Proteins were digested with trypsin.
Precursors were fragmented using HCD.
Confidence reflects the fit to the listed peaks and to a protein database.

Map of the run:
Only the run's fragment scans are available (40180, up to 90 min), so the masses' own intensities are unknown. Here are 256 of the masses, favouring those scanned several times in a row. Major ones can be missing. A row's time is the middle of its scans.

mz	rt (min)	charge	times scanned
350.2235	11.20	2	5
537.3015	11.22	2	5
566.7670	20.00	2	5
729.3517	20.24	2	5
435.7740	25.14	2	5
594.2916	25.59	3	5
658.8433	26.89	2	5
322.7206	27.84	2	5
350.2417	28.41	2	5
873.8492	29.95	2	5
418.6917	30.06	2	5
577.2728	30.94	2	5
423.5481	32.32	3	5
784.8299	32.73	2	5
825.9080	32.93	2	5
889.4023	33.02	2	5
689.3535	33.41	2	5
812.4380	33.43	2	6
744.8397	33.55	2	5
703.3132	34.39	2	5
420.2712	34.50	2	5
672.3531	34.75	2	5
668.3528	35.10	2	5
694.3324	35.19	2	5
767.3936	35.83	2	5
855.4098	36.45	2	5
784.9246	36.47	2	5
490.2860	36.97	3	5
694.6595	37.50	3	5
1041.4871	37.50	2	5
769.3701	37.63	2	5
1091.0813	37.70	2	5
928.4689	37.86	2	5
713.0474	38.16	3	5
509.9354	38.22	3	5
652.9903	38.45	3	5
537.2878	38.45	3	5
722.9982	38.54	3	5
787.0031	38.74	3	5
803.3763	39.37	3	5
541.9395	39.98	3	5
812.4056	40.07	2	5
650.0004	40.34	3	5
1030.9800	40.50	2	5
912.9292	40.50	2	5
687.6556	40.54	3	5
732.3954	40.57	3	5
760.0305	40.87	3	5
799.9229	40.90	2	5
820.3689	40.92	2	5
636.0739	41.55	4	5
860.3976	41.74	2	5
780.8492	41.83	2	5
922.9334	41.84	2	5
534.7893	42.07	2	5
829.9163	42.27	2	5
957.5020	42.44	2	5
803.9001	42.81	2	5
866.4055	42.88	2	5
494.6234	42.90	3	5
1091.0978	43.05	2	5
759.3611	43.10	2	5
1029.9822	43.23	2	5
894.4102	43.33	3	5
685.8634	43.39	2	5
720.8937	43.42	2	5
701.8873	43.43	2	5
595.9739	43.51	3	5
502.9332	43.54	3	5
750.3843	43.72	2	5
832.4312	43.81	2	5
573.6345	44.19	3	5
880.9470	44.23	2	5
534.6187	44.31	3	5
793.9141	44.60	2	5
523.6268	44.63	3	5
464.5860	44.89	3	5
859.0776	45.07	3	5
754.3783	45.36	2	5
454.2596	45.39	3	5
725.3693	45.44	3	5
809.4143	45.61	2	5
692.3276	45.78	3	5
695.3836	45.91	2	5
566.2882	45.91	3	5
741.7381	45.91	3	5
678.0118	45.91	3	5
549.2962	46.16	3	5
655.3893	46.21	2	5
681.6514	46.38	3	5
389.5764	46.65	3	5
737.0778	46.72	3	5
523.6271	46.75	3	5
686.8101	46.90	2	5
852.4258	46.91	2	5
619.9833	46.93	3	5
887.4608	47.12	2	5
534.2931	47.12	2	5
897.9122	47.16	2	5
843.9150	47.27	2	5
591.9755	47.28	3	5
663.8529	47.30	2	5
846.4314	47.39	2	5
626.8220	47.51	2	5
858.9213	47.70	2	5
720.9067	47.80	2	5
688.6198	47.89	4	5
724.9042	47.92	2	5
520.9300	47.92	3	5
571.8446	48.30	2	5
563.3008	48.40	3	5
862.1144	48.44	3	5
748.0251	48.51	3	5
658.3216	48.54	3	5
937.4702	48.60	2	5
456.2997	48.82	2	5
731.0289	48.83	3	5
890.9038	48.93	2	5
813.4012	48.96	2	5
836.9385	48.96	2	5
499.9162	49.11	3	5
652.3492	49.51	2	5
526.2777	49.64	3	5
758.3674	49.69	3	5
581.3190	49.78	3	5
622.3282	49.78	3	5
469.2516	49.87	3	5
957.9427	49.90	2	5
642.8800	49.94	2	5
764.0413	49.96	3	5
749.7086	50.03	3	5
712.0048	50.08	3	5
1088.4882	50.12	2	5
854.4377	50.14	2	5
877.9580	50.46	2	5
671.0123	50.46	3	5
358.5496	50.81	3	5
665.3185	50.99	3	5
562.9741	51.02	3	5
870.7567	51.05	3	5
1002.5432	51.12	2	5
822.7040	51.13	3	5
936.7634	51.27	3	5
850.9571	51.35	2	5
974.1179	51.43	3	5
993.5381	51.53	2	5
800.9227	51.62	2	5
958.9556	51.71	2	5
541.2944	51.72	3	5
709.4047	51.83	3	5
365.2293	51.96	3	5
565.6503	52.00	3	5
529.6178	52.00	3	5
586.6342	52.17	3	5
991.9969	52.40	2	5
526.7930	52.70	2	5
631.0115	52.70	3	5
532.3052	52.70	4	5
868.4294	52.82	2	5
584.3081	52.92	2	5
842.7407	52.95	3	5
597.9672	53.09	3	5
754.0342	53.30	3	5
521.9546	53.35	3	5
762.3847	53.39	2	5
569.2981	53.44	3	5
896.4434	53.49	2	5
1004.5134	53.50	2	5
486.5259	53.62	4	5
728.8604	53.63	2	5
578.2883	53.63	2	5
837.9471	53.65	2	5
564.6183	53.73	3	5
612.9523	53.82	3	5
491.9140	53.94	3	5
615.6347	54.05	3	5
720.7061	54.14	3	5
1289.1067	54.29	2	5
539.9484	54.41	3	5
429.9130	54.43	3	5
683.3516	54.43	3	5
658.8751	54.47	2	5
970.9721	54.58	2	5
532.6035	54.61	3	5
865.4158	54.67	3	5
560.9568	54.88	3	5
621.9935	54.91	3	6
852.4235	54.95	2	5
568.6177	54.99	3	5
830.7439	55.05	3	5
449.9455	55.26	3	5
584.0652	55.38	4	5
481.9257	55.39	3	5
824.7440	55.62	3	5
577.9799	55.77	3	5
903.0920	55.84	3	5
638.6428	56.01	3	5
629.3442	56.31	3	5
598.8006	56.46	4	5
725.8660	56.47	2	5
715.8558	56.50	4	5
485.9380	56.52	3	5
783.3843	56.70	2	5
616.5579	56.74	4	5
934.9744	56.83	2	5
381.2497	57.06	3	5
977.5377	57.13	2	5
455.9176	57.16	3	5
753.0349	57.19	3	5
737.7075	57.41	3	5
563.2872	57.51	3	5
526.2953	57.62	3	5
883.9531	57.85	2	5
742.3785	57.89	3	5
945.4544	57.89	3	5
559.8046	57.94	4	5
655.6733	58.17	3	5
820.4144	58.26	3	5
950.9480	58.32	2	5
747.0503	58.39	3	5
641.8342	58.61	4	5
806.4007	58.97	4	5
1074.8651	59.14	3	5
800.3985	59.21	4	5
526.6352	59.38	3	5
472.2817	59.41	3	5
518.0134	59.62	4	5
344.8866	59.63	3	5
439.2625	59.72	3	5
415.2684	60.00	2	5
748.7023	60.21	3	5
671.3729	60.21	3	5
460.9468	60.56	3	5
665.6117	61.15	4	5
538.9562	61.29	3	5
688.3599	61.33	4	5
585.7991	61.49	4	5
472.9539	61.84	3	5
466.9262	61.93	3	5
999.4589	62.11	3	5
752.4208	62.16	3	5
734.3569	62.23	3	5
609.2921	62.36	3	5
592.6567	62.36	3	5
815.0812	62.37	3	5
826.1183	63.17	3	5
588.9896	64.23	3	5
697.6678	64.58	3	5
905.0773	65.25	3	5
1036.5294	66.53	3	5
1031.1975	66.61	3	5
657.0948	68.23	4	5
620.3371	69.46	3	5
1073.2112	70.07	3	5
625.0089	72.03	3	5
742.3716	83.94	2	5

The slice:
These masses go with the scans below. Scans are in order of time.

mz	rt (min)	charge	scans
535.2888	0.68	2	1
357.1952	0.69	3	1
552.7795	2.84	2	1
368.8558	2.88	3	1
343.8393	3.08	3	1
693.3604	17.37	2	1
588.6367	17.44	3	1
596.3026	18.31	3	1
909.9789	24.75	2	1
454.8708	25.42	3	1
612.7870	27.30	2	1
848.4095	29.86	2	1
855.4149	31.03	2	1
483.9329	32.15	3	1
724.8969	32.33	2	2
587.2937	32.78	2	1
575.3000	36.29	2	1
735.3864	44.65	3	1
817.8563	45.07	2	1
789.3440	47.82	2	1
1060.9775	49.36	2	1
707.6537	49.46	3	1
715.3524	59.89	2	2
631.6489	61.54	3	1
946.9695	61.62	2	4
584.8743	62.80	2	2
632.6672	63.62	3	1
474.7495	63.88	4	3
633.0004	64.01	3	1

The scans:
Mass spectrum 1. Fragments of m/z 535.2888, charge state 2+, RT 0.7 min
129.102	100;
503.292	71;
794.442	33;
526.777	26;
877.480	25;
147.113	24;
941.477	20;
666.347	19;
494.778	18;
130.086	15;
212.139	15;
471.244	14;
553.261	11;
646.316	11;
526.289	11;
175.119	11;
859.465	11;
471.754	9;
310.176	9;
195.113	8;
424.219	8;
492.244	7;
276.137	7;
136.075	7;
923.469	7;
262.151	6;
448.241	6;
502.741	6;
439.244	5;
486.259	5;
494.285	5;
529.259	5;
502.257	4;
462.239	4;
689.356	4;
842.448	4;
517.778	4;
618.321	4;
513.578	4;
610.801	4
Peak assignments:
129.102 y1-H2O
130.086 y1-NH3
136.075 Y immonium
147.113 y1
212.139 b2-CH4SO
276.137 b2
310.176 y2
424.219 y3
439.244 y7-CH4SO++
462.239 b7++
471.244 y7++
503.292 precursor-CH4SO++
526.289 precursor-H2O++
526.777 precursor-NH3++
553.261 y4
666.347 y5
794.442 y6
859.465 b7-CH4SO
877.480 y7-CH4SO
923.469 b7
941.477 y7
What it could be:
- KM[Oxidation]KIENYK (secure, 99%)

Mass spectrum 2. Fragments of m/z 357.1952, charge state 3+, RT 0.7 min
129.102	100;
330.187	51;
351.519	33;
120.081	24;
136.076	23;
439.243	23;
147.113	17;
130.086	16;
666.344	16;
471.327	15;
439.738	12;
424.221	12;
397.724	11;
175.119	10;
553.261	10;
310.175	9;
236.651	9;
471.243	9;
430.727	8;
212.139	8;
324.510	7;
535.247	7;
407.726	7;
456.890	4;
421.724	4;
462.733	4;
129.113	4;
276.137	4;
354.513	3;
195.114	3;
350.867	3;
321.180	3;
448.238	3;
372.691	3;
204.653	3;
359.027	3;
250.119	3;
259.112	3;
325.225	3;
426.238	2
Same neutral mass as scan 1, in a different charge state and at about the same time. Recurring here: that scan's b2, y1, y2, y3, y4, y5 and y7++.
Peak assignments:
129.102 y1-H2O
130.086 y1-NH3
136.076 Y immonium
147.113 y1
212.139 b2-CH4SO
259.112 b2-NH3
276.137 b2
310.175 y2
351.519 precursor-NH3+++
397.724 y6++
424.221 y3
439.243 y7-CH4SO++
462.733 y7-NH3++
471.243 y7++
535.247 y4-H2O
553.261 y4
666.344 y5
What it could be:
- KM[Oxidation]KIENYK (secure, 99%)

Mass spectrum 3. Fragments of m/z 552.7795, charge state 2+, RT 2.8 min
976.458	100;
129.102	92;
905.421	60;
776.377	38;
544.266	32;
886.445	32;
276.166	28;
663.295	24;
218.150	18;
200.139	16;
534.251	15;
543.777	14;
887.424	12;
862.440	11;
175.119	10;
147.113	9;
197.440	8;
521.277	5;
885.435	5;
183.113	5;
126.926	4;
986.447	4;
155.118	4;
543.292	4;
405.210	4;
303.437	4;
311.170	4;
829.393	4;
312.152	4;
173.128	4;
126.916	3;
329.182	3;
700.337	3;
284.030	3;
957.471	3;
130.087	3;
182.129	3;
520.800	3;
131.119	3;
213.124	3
Peak assignments:
175.119 y1
182.129 b2-H2O
183.113 b2-NH3
200.139 b2
213.124 b4-NH3++
276.166 y2
311.170 b3-H2O
312.152 b3-NH3
329.182 b3
405.210 y3
534.251 y4
543.777 precursor-H2O++
544.266 precursor-NH3++
663.295 y5
776.377 y6
829.393 b7
905.421 y7
976.458 y8
What it could be:
- KAELEEETR (secure, 99%)

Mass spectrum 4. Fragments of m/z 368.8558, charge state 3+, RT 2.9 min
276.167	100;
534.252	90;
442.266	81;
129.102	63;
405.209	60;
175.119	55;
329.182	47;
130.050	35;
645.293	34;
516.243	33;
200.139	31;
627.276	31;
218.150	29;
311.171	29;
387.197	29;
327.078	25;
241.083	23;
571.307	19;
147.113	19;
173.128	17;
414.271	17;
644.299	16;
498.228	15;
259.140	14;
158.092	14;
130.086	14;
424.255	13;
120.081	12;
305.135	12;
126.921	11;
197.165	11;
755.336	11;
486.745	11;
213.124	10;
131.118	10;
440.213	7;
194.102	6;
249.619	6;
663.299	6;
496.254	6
The same neutral mass as scan 3, in a different charge state and at about the same time. Shared peaks include that scan's b2, b3, y1, y2, y3, y4 and y5.
Peak assignments:
158.092 y1-NH3
175.119 y1
194.102 y3-H2O++
200.139 b2
213.124 b4-NH3++
259.140 y2-NH3
276.167 y2
311.171 b3-H2O
329.182 b3
387.197 y3-H2O
405.209 y3
414.271 a4
424.255 b4-H2O
442.266 b4
516.243 y4-H2O
534.252 y4
571.307 b5
663.299 y5
What it could be:
- KAELEEETR (secure, 99%)

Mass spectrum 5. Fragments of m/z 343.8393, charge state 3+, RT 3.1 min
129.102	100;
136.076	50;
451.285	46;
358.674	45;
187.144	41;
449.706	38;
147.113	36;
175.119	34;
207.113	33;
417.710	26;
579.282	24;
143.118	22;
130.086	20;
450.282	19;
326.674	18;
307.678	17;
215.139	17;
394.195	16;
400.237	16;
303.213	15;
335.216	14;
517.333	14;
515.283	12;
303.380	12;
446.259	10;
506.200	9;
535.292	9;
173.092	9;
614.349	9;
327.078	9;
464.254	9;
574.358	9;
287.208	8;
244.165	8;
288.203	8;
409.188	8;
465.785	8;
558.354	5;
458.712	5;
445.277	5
Peak assignments:
129.102 y1-H2O
130.086 y1-NH3
147.113 y1
215.139 a2
326.674 y6-CH4SO++
358.674 y6++
394.195 y7++
449.706 y8-H2O++
458.712 y8++
464.254 y4
515.283 y5-CH4SO
579.282 y5
What it could be:
- IEAHDAM[Oxidation]VK (secure, 99%)

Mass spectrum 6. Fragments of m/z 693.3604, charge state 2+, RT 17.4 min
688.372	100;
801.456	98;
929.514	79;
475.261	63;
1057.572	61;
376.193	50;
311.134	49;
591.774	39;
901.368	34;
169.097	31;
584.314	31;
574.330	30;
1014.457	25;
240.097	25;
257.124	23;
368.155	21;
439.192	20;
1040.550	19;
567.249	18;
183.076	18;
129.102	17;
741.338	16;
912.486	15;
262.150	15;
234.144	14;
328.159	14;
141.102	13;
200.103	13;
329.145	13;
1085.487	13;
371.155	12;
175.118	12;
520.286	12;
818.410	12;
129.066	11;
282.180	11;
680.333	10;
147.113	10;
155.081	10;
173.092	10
Peak assignments:
173.092 a2
175.118 y1
183.076 b2-H2O
200.103 internal AQ
257.124 internal QQ
262.150 y2
311.134 b3-H2O
328.159 internal AQQ
329.145 b3
376.193 y3
439.192 b4-H2O
475.261 y4
520.286 y9-H2O++
567.249 b5-H2O
574.330 y5
584.314 y10-H2O++
680.333 b6-H2O
688.372 y6
801.456 y7
912.486 y8-NH3
929.514 y8
1040.550 y9-NH3
1057.572 y9
What it could be:
- EAQQQLNVVNSR (secure, 99%)

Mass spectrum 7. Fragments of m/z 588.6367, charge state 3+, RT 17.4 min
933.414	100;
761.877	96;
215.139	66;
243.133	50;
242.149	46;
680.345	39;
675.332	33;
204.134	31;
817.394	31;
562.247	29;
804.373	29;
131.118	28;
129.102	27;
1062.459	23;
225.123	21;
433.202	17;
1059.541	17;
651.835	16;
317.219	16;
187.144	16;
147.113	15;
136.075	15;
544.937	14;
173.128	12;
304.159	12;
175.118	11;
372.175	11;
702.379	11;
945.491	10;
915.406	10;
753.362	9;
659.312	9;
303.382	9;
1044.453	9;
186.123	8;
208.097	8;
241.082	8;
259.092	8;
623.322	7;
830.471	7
Peak assignments:
129.102 y1-H2O
136.075 Y immonium
147.113 y1
186.123 y2-H2O
204.134 y2
215.139 internal EL-CO
225.123 b2-NH3
242.149 b2
243.133 internal EL
317.219 y3
623.322 y12++
651.835 y13++
680.345 y14++
702.379 y7
753.362 y15-NH3++
761.877 y15++
817.394 y16-NH3++
830.471 y8
945.491 y9
1059.541 y10
What it could be:
- IQYGGSVNDKNAAELGK (secure, 99%)

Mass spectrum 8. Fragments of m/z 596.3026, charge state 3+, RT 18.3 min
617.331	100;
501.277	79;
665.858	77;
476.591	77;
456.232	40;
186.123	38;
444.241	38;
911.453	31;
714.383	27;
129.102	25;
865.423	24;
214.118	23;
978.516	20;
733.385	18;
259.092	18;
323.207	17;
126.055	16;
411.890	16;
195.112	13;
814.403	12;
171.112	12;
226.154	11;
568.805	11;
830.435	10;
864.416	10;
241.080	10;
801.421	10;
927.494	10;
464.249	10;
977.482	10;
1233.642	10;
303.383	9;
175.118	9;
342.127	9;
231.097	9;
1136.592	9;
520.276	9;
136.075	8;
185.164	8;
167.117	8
Peak assignments:
167.117 internal PP-CO
175.118 y1
195.112 internal PP
226.154 internal PK
231.097 a2
241.080 b2-H2O
259.092 b2
323.207 internal PPK
342.127 b3-H2O
456.232 y8++
476.591 y13+++
501.277 y4
520.276 y9++
568.805 y10++
617.331 y11++
665.858 y12++
714.383 y13++
814.403 y7
911.453 y8
1136.592 y10
What it could be:
- EETPPPPKPPTDPTQR (secure, 99%)

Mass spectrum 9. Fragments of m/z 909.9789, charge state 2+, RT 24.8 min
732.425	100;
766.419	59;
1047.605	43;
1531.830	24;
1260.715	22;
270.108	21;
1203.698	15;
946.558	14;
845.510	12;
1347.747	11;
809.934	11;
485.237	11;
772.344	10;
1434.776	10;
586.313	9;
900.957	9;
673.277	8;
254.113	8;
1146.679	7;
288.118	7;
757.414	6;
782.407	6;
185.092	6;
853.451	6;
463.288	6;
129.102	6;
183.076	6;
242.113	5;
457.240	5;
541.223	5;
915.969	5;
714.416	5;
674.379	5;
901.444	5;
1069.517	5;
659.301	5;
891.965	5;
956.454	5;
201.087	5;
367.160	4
Peak assignments:
129.102 y1-H2O
183.076 b2-H2O
185.092 internal SP
201.087 b2
270.108 b3-H2O
288.118 b3
367.160 b4-H2O
463.288 y4
485.237 internal PSSGGV
541.223 b6-H2O
673.277 b8
674.379 y14++
714.416 y7-H2O
732.425 y7
757.414 y16-H2O++
766.419 y16++
772.344 b9
809.934 y17++
845.510 y8
853.451 y18++
946.558 y9
1047.605 y10
1069.517 b12-H2O
1146.679 y11
1203.698 y12
1260.715 y13
1347.747 y14
1434.776 y15
1531.830 y16
What it could be:
- [Acetyl]-ASSPSSGGVTTIPTASTKK (secure, 99%)

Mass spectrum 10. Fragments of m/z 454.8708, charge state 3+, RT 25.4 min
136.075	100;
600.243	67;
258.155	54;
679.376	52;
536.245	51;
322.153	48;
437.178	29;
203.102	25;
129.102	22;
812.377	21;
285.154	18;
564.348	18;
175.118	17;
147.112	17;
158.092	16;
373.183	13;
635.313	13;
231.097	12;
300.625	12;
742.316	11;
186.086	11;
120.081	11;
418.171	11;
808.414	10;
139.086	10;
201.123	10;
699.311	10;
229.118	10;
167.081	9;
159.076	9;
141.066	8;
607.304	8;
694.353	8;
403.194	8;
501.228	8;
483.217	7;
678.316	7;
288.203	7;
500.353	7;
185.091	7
Peak assignments:
136.075 Y immonium
158.092 a2
175.118 y1
186.086 b2
201.123 internal VE-CO
229.118 internal VE
258.155 y2-CH4SO
285.154 b3
300.625 y4++
322.153 y2
373.183 y3-CH4SO
437.178 y3
483.217 b5-H2O
501.228 b5
536.245 y4-CH4SO
600.243 y4
635.313 y5-CH4SO
699.311 y5
What it could be:
- NAVESYVYDM[Oxidation]R (secure, 99%)

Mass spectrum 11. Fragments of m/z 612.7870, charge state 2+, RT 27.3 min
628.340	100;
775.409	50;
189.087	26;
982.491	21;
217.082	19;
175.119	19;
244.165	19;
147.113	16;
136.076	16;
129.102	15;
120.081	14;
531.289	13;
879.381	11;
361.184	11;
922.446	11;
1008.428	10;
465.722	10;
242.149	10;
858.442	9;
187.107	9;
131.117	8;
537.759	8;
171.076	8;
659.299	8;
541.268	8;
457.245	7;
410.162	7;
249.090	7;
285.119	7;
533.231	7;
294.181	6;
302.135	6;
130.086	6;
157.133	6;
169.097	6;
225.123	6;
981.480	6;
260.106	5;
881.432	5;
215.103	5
Peak assignments:
120.081 F immonium
171.076 internal ST-H2O
175.119 y1
189.087 internal ST
242.149 internal GIA
249.090 internal TM[Oxidation]
285.119 b4-H2O
361.184 y3
457.245 y4-NH3
531.289 y5
533.231 b6-CH4SO
628.340 y6
775.409 y7
858.442 y8-CH4SO
922.446 y8
What it could be:
- GGSTM[Oxidation]FPGIADR (secure, 99%)

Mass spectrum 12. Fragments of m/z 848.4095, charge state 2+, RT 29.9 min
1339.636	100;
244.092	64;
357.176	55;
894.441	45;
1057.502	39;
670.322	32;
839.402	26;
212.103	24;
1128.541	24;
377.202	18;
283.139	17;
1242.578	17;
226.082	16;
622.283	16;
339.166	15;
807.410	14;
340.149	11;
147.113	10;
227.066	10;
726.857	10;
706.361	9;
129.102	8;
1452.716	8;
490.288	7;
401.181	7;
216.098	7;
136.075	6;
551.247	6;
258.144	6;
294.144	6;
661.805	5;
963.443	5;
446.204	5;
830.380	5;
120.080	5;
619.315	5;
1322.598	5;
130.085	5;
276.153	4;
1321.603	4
Peak assignments:
129.102 y1-H2O
130.085 y1-NH3
136.075 Y immonium
147.113 y1
212.103 internal PN
216.098 a2
226.082 b2-H2O
227.066 b2-NH3
244.092 b2
258.144 y2-H2O
276.153 y2
283.139 internal PNA
339.166 b3-H2O
340.149 b3-NH3
357.176 b3
377.202 y3
446.204 internal PNAY
490.288 y4
551.247 b5-NH3
622.283 b6-NH3
661.805 y12-NH3++
670.322 y12++
706.361 y6
726.857 y13++
807.410 y7
839.402 precursor-H2O++
894.441 y8
1057.502 y9
1128.541 y10
1242.578 y11
1322.598 y12-NH3
1339.636 y12
1452.716 y13
What it could be:
- QDLPNAYSTSEITEK (secure, 99%)

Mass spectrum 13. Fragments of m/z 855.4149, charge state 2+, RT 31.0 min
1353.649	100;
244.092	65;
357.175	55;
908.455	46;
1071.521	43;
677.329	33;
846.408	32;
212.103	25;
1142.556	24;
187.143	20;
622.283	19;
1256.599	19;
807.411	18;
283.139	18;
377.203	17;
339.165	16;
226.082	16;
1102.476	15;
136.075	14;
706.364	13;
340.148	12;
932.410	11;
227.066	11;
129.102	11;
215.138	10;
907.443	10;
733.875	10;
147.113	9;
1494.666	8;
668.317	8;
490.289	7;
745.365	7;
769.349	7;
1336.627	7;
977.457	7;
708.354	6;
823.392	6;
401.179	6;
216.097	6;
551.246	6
Peak assignments: nothing assigned
What it could be: unidentified

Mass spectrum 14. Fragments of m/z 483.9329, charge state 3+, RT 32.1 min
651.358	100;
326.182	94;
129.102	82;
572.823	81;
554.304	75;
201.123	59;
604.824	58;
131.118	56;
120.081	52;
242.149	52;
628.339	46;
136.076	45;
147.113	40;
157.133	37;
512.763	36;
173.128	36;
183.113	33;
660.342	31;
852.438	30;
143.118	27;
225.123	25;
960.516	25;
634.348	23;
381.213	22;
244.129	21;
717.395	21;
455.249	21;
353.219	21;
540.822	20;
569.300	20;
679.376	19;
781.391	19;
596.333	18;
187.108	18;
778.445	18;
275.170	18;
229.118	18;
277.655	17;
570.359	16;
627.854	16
Peak assignments:
201.123 a2
229.118 b2
277.655 y5++
326.182 y6++
381.213 b4-H2O
554.304 y5
651.358 y6
852.438 y8
What it could be:
- EVGLVVSNPPNAPR at M+1 (favoured, 70%)

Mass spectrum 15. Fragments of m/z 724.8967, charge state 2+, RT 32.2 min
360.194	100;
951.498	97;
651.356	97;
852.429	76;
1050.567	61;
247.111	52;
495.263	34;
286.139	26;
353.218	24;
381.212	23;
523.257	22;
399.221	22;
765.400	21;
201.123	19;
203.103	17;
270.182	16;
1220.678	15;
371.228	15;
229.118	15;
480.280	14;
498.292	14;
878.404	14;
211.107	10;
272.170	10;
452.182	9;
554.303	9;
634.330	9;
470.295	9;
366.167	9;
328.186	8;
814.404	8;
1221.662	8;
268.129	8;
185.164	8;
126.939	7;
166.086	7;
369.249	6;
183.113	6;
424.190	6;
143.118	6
Peak assignments:
201.123 a2
211.107 b2-H2O
229.118 b2
268.129 b3-H2O
270.182 internal VGL
272.170 y2
286.139 b3
369.249 internal VGLV
371.228 a4
381.212 b4-H2O
399.221 b4
470.295 a5
480.280 b5-H2O
498.292 b5
554.303 y5
634.330 y6-NH3
651.356 y6
765.400 y7
852.429 y8
951.498 y9
1050.567 y10
1220.678 y12
What it could be:
- EVGLVVSNPPNAPR (secure, 99%)

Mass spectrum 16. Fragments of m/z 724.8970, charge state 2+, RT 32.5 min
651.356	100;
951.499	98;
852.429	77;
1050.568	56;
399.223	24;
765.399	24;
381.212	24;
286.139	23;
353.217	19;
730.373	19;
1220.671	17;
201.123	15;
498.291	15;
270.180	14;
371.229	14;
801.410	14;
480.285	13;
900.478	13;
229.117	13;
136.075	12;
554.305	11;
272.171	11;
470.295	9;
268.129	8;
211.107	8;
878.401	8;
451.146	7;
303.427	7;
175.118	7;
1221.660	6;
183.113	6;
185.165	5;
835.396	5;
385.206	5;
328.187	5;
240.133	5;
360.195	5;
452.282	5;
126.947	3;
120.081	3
The same precursor as scan 15 and at about the same time. The peaks in common include that scan's y2, y5, y6, y7, y8, y9, y10 and y12.
Peak assignments:
175.118 y1
201.123 a2
211.107 b2-H2O
229.117 b2
268.129 b3-H2O
270.180 internal VGL
272.171 y2
286.139 b3
371.229 a4
381.212 b4-H2O
399.223 b4
470.295 a5
480.285 b5-H2O
498.291 b5
554.305 y5
651.356 y6
765.399 y7
835.396 y8-NH3
852.429 y8
951.499 y9
1050.568 y10
1220.671 y12
What it could be:
- EVGLVVSNPPNAPR (secure, 99%)

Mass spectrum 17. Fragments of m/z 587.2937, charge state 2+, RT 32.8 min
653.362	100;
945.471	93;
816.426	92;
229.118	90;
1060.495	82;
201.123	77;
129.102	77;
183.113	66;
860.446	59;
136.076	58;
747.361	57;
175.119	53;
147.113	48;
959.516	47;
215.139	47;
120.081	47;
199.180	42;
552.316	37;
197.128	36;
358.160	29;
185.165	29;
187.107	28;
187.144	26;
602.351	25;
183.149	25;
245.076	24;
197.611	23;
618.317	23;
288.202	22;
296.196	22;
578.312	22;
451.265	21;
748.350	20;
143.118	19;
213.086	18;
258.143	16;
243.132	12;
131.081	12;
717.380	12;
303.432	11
Peak assignments:
136.076 Y immonium
175.119 y1
201.123 a2
229.118 b2
245.076 internal DE
288.202 y2
358.160 b3
451.265 y3
552.316 y4
653.362 y5
816.426 y6
945.471 y7
1060.495 y8
What it could be:
- LDEYTTYLR (secure, 99%)
Another precursor seems to contribute: LTVIENELSR [z=2] - b2 215.139, y5 618.317, y6 747.361, y7 860.446, y8 959.516

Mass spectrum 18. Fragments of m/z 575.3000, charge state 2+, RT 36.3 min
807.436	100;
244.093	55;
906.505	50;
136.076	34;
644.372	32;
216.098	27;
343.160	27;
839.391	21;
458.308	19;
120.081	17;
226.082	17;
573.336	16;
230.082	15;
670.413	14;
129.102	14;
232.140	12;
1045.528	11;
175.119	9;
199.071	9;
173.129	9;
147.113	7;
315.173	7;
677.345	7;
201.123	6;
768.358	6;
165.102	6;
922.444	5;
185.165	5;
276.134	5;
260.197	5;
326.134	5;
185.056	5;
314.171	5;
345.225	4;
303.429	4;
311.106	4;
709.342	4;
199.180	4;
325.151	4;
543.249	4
Peak assignments:
136.076 Y immonium
175.119 y1
216.098 a2
226.082 b2-H2O
232.140 y2
244.093 b2
325.151 b3-H2O
326.134 b3-NH3
343.160 b3
345.225 y3
458.308 y4
573.336 y5
644.372 y6
807.436 y7
906.505 y8
What it could be:
- NEVYADLIGR (secure, 99%)

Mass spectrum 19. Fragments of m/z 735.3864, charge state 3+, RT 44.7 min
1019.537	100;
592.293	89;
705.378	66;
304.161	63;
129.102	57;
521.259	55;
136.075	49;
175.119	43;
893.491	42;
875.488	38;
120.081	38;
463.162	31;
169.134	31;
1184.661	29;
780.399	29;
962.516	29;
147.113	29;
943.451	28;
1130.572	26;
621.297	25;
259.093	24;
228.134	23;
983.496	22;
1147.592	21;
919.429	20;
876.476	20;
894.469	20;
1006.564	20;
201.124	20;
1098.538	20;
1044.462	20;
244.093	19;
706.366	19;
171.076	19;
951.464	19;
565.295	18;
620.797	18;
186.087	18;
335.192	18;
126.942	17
Peak assignments:
129.102 y1-H2O
147.113 y1
171.076 b2-H2O
186.087 internal QG
228.134 internal NL
244.093 internal EN
335.192 y3
521.259 y5
565.295 y12-H2O++
592.293 y6
705.378 y7
875.488 y9
943.451 b10
962.516 y10
1019.537 y11
1130.572 y12-NH3
1147.592 y12
What it could be:
- STQGGIGVENLQGSGLIAGETSK at M+1 (probable, 90%)

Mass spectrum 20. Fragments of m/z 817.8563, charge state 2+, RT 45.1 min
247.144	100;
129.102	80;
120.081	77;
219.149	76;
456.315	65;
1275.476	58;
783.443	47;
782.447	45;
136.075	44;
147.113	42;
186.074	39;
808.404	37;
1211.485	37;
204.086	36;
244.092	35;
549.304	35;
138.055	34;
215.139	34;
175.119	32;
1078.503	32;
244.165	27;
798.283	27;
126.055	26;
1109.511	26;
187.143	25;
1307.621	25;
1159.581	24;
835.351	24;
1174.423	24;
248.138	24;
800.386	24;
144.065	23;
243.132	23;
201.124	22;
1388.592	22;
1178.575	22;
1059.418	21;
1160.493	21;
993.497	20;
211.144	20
Peak assignments:
120.081 F immonium
129.102 y1-H2O
147.113 y1
219.149 a2
244.165 y2
247.144 b2
1059.418 y8
1174.423 y9
1211.485 y10-CH4SO
1275.476 y10
1388.592 y11
What it could be:
- VFITDNFEDM[Dioxidation]M[Oxidation]PK (probable, 85%)

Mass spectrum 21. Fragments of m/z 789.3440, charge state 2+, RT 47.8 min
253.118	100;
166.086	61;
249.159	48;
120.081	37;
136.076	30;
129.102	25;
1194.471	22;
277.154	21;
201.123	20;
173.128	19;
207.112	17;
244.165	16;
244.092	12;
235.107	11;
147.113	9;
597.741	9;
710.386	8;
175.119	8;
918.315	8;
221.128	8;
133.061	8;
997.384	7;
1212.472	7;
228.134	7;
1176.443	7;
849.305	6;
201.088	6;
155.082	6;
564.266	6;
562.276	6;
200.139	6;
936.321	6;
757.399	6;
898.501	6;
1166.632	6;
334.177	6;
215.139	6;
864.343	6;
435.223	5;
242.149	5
Peak assignments:
120.081 F immonium
136.076 Y immonium
166.086 y1
173.128 internal SI-CO
201.123 internal SI
235.107 y2-H2O
244.092 internal DQ
249.159 a2
253.118 y2
277.154 b2
334.177 b3
435.223 b4
564.266 b5
997.384 b10
1194.471 b12-H2O
1212.472 b12
What it could be:
- YIGTEGGGM[Oxidation]DQSISF (secure, 99%)

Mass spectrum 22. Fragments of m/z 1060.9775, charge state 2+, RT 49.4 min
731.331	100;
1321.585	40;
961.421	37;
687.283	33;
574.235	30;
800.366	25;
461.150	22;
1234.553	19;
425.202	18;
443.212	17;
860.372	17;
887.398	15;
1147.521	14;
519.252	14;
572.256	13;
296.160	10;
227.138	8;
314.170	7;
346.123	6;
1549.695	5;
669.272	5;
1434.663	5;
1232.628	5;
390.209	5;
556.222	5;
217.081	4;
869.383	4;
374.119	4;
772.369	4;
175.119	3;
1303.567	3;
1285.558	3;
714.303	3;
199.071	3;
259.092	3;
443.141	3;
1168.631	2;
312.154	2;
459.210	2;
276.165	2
Peak assignments:
175.119 y1
199.071 internal SE-H2O
217.081 internal SE
227.138 b2
259.092 internal EE
276.165 y2
296.160 b3-H2O
314.170 b3
346.123 internal SEE
374.119 internal EED
390.209 y3
425.202 b4-H2O
443.212 b4
459.210 internal LSEE
461.150 internal SEED
519.252 y4
572.256 b5
669.272 b6-H2O
687.283 b6
714.303 y6-NH3
731.331 y6
772.369 a7
800.366 b7
860.372 y7
869.383 b8-H2O
887.398 b8
961.421 y8
1147.521 y10
1234.553 y11
1303.567 y12-H2O
1321.585 y12
1434.663 y13
1549.695 y14
What it could be:
- [Acetyl]-ALSEEDISSSVTEPDENTR (secure, 99%)

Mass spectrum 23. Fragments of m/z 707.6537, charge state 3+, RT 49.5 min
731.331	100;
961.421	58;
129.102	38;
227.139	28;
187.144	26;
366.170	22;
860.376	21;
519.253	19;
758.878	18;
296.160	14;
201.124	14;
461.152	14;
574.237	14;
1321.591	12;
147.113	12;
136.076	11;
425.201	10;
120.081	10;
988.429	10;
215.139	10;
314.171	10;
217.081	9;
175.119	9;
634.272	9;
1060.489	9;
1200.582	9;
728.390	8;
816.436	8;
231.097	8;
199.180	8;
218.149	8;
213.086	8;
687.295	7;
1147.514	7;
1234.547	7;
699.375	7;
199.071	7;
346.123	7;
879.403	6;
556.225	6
The same neutral mass as scan 22, at another charge and at about the same time. The peaks in common include scan 22's y1, y4, y6, y7, y8, y10, y11 and y12.
Peak assignments:
175.119 y1
199.071 internal SE-H2O
201.124 internal LS
213.086 internal PD
217.081 internal SE
227.139 b2
231.097 internal TE
296.160 b3-H2O
314.171 b3
346.123 internal SEE
366.170 y6++
425.201 b4-H2O
461.152 internal SEED
519.253 y4
634.272 y5
731.331 y6
860.376 y7
961.421 y8
1060.489 y9
1147.514 y10
1234.547 y11
1321.591 y12
What it could be:
- [Acetyl]-ALSEEDISSSVTEPDENTR (secure, 99%)

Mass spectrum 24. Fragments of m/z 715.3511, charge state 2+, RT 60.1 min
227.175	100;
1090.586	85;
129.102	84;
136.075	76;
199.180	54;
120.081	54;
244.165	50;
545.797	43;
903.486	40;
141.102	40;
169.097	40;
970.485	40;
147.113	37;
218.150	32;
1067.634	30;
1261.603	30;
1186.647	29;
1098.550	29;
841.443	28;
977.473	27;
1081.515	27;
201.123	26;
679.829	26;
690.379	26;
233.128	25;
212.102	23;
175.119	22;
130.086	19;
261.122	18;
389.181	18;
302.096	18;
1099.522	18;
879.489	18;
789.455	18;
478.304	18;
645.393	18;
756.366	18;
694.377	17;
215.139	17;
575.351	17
Peak assignments:
120.081 F immonium
129.102 y1-H2O
130.086 y1-NH3
136.075 Y immonium
141.102 a2
147.113 y1
169.097 b2
201.123 y2-NH3
218.150 y2
389.181 internal PYQ
478.304 y4
679.829 y11++
694.377 y6
841.443 y7
970.485 y8
1081.515 y9-NH3
1098.550 y9
1261.603 y10
What it could be:
- APYQEFTDFLAK (secure, 99%)

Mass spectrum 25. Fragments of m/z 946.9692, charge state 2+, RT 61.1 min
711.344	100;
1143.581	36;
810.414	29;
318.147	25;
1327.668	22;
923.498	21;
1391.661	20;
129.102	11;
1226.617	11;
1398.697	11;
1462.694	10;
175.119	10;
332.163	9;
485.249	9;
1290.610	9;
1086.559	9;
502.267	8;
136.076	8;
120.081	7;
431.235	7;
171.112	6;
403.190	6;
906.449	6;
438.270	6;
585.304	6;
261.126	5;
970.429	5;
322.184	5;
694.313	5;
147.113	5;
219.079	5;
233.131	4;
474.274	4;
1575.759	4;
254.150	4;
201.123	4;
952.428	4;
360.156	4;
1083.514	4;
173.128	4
Peak assignments:
120.081 F immonium
136.076 Y immonium
171.112 b2
175.119 y1
219.079 internal AM[Oxidation]
233.131 internal M[Oxidation]L-CO
254.150 b3-CH4SO
261.126 internal M[Oxidation]L
318.147 b3
322.184 y2
332.163 internal AM[Oxidation]L
431.235 b4
438.270 b5-CH4SO
474.274 a5
485.249 y3
502.267 b5
585.304 b6-H2O
694.313 y5-NH3
711.344 y5
810.414 y6
923.498 y7
952.428 b9-H2O
970.429 b9
1083.514 b10
1086.559 y8
1143.581 y9
1226.617 y10-CH4SO
1290.610 y10
1327.668 y11-CH4SO
1391.661 y11
1398.697 y12-CH4SO
1462.694 y12
What it could be:
- VAM[Oxidation]LATM[Oxidation]GYIVPEYFR (secure, 99%)

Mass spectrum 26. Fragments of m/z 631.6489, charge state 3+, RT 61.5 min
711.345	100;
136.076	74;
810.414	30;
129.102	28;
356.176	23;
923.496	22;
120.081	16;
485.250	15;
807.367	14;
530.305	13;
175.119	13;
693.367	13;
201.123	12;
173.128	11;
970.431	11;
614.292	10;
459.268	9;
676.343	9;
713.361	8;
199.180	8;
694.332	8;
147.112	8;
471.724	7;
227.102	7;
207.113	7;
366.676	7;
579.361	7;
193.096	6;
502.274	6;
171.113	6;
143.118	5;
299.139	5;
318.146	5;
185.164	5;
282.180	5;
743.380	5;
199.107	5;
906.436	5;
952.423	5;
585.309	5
Same neutral mass as scan 25, at another charge and at about the same time. Recurring here: that scan's b3, b5, b9, y1, y3, y5, y6 and y7.
Peak assignments:
120.081 F immonium
136.076 Y immonium
143.118 a2
171.113 b2
175.119 y1
199.107 internal PE-CO
227.102 internal PE
299.139 y4-NH3++
318.146 b3
356.176 y5++
485.250 y3
502.274 b5
585.309 b6-H2O
614.292 y4
711.345 y5
743.380 b8-CH4SO
807.367 b8
810.414 y6
906.436 b9-CH4SO
923.496 y7
952.423 b9-H2O
970.431 b9
What it could be:
- VAM[Oxidation]LATM[Oxidation]GYIVPEYFR (secure, 99%)

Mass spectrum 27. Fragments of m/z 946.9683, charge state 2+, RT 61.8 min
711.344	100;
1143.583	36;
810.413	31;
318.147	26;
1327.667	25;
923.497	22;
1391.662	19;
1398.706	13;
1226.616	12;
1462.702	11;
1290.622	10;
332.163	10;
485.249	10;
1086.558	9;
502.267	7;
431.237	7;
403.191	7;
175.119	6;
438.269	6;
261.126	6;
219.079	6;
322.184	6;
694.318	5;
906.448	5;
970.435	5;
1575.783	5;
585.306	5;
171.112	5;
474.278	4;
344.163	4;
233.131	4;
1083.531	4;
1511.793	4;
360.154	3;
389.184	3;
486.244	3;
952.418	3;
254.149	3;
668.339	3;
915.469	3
The same precursor as scan 25. Recurring here: scan 25's y5, y6, y7, y8, y9, y10, y11 and y12.
Peak assignments:
171.112 b2
175.119 y1
219.079 internal AM[Oxidation]
233.131 internal M[Oxidation]L-CO
254.149 b3-CH4SO
261.126 internal M[Oxidation]L
318.147 b3
322.184 y2
332.163 internal AM[Oxidation]L
438.269 b5-CH4SO
485.249 y3
502.267 b5
585.306 b6-H2O
694.318 y5-NH3
711.344 y5
810.413 y6
923.497 y7
952.418 b9-H2O
970.435 b9
1086.558 y8
1143.583 y9
1226.616 y10-CH4SO
1290.622 y10
1327.667 y11-CH4SO
1391.662 y11
1398.706 y12-CH4SO
1462.702 y12
1511.793 y13-CH4SO
1575.783 y13
What it could be:
- VAM[Oxidation]LATM[Oxidation]GYIVPEYFR (secure, 99%)

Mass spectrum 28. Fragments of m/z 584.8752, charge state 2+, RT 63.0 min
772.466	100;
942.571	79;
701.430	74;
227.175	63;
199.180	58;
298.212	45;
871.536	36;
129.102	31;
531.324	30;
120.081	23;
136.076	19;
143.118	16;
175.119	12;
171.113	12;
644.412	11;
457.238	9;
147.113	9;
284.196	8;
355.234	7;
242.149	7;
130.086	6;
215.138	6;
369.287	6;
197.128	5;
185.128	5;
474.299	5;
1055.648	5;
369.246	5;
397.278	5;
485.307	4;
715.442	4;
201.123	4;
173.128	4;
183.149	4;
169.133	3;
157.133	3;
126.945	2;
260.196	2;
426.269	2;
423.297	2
Peak assignments:
143.118 internal AV-CO
157.133 internal LA-CO
171.113 internal AV
173.128 internal SI-CO
175.119 y1
185.128 internal LA
199.180 a2
201.123 internal SI
227.175 b2
242.149 internal AVA
284.196 internal LAV
298.212 b3
355.234 internal LAVA
369.287 a4
397.278 b4
474.299 y4
531.324 y5
644.412 y6
701.430 y7
772.466 y8
871.536 y9
942.571 y10
1055.648 y11
What it could be:
- LLAVAGLGSIVR (secure, 99%)

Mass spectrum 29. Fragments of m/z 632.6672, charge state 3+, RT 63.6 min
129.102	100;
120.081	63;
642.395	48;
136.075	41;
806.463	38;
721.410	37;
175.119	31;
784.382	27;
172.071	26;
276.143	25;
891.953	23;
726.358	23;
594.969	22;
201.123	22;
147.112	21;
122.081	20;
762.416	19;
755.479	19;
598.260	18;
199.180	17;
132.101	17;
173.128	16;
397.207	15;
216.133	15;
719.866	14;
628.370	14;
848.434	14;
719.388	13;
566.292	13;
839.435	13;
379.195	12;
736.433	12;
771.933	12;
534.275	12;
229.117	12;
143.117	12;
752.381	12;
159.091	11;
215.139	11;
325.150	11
Peak assignments:
120.081 F immonium
173.128 a2
175.119 y1
201.123 b2
534.275 y8++
594.969 y14+++
598.260 y4
719.866 y11++
726.358 y5
752.381 y12-CH4SO++
784.382 y12++
839.435 y6
848.434 y13++
891.953 y14++
What it could be:
- ISKEEIEDIIKFM[Oxidation]ER (secure, 99%)

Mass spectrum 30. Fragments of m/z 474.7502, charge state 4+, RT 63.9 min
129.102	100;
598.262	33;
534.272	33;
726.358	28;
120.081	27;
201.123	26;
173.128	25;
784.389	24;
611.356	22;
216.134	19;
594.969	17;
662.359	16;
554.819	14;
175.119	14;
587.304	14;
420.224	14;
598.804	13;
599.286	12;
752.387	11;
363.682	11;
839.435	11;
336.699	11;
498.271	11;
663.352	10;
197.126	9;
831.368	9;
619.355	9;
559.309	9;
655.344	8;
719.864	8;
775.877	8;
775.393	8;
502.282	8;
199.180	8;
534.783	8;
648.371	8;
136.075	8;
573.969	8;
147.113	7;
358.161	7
Same neutral mass as scan 29, at another charge and at about the same time. The peaks in common include that scan's y1, y4, y5, y6, y8++, y11++, y12++ and y14+++.
Peak assignments:
120.081 F immonium
173.128 a2
175.119 y1
201.123 b2
216.134 internal SK
358.161 internal IED
363.682 y5++
420.224 y6++
502.282 y8-CH4SO++
534.272 y8++
559.309 a5
587.304 b5
594.969 y14+++
598.262 y4
598.804 y9++
655.344 y10++
662.359 y5-CH4SO
719.864 y11++
726.358 y5
752.387 y12-CH4SO++
775.877 y12-NH3++
784.389 y12++
839.435 y6
What it could be:
- ISKEEIEDIIKFM[Oxidation]ER (secure, 99%)

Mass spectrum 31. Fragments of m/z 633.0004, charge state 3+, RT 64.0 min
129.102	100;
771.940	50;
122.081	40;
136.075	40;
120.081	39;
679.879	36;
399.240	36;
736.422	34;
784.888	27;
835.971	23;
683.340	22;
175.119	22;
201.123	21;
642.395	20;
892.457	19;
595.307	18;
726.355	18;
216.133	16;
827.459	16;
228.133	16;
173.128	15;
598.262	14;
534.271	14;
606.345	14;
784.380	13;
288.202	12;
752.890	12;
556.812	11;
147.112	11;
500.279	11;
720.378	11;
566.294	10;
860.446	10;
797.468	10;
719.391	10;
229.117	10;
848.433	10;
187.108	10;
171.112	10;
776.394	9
Peak assignments:
120.081 F immonium
173.128 a2
175.119 y1
201.123 b2
534.271 y8++
598.262 y4
726.355 y5
784.380 y12++
784.888 y12++ isotope
848.433 y13++
What it could be:
- ISKEEIEDIIKFM[Oxidation]ER at M+1 (favoured, 80%)

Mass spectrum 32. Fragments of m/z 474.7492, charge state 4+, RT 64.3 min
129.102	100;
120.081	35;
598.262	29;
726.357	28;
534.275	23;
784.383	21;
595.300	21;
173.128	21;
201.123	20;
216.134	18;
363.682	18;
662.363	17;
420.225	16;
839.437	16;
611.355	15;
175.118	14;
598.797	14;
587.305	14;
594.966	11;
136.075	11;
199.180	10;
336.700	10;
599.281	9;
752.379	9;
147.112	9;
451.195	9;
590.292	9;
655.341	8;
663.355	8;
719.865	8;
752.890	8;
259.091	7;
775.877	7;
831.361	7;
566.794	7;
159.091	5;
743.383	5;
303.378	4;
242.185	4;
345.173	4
The same precursor as scan 30 and at about the same time. Recurring here: that scan's y6, y6++, y8++, y9++, y10++, y11++, y12++ and y14+++.
Peak assignments:
120.081 F immonium
173.128 a2
175.118 y1
201.123 b2
216.134 internal SK
242.185 internal IK
259.091 internal EE
345.173 internal SKE
363.682 y5++
420.225 y6++
451.195 y3
534.275 y8++
587.305 b5
590.292 y9-NH3++
594.966 y14+++
595.300 y14+++ isotope
598.262 y4
598.797 y9++
655.341 y10++
662.363 y5-CH4SO
719.865 y11++
726.357 y5
775.877 y12-NH3++
784.383 y12++
839.437 y6
What it could be:
- ISKEEIEDIIKFM[Oxidation]ER (secure, 99%)

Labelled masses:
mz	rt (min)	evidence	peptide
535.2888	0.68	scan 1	KM[Oxidation]KIENYK
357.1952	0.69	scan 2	KM[Oxidation]KIENYK
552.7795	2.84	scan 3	KAELEEETR
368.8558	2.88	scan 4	KAELEEETR
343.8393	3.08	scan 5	IEAHDAM[Oxidation]VK
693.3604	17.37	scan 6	EAQQQLNVVNSR
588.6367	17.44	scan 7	IQYGGSVNDKNAAELGK
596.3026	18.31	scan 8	EETPPPPKPPTDPTQR
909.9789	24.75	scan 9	[Acetyl]-ASSPSSGGVTTIPTASTKK
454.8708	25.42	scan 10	NAVESYVYDM[Oxidation]R
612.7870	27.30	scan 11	GGSTM[Oxidation]FPGIADR
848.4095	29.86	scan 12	QDLPNAYSTSEITEK
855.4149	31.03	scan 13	no label
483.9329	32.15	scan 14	EVGLVVSNPPNAPR at M+1 (uncertain)
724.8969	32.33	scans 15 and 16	EVGLVVSNPPNAPR
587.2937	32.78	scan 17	LDEYTTYLR
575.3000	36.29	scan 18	NEVYADLIGR
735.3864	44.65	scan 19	STQGGIGVENLQGSGLIAGETSK at M+1
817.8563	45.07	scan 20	VFITDNFEDM[Dioxidation]M[Oxidation]PK
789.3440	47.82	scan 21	YIGTEGGGM[Oxidation]DQSISF
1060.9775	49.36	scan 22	[Acetyl]-ALSEEDISSSVTEPDENTR
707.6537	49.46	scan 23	[Acetyl]-ALSEEDISSSVTEPDENTR
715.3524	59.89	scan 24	APYQEFTDFLAK
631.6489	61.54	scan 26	VAM[Oxidation]LATM[Oxidation]GYIVPEYFR
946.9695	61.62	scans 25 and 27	VAM[Oxidation]LATM[Oxidation]GYIVPEYFR
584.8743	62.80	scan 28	LLAVAGLGSIVR
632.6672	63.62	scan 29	ISKEEIEDIIKFM[Oxidation]ER
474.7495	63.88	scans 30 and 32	ISKEEIEDIIKFM[Oxidation]ER
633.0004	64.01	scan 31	ISKEEIEDIIKFM[Oxidation]ER at M+1 (uncertain)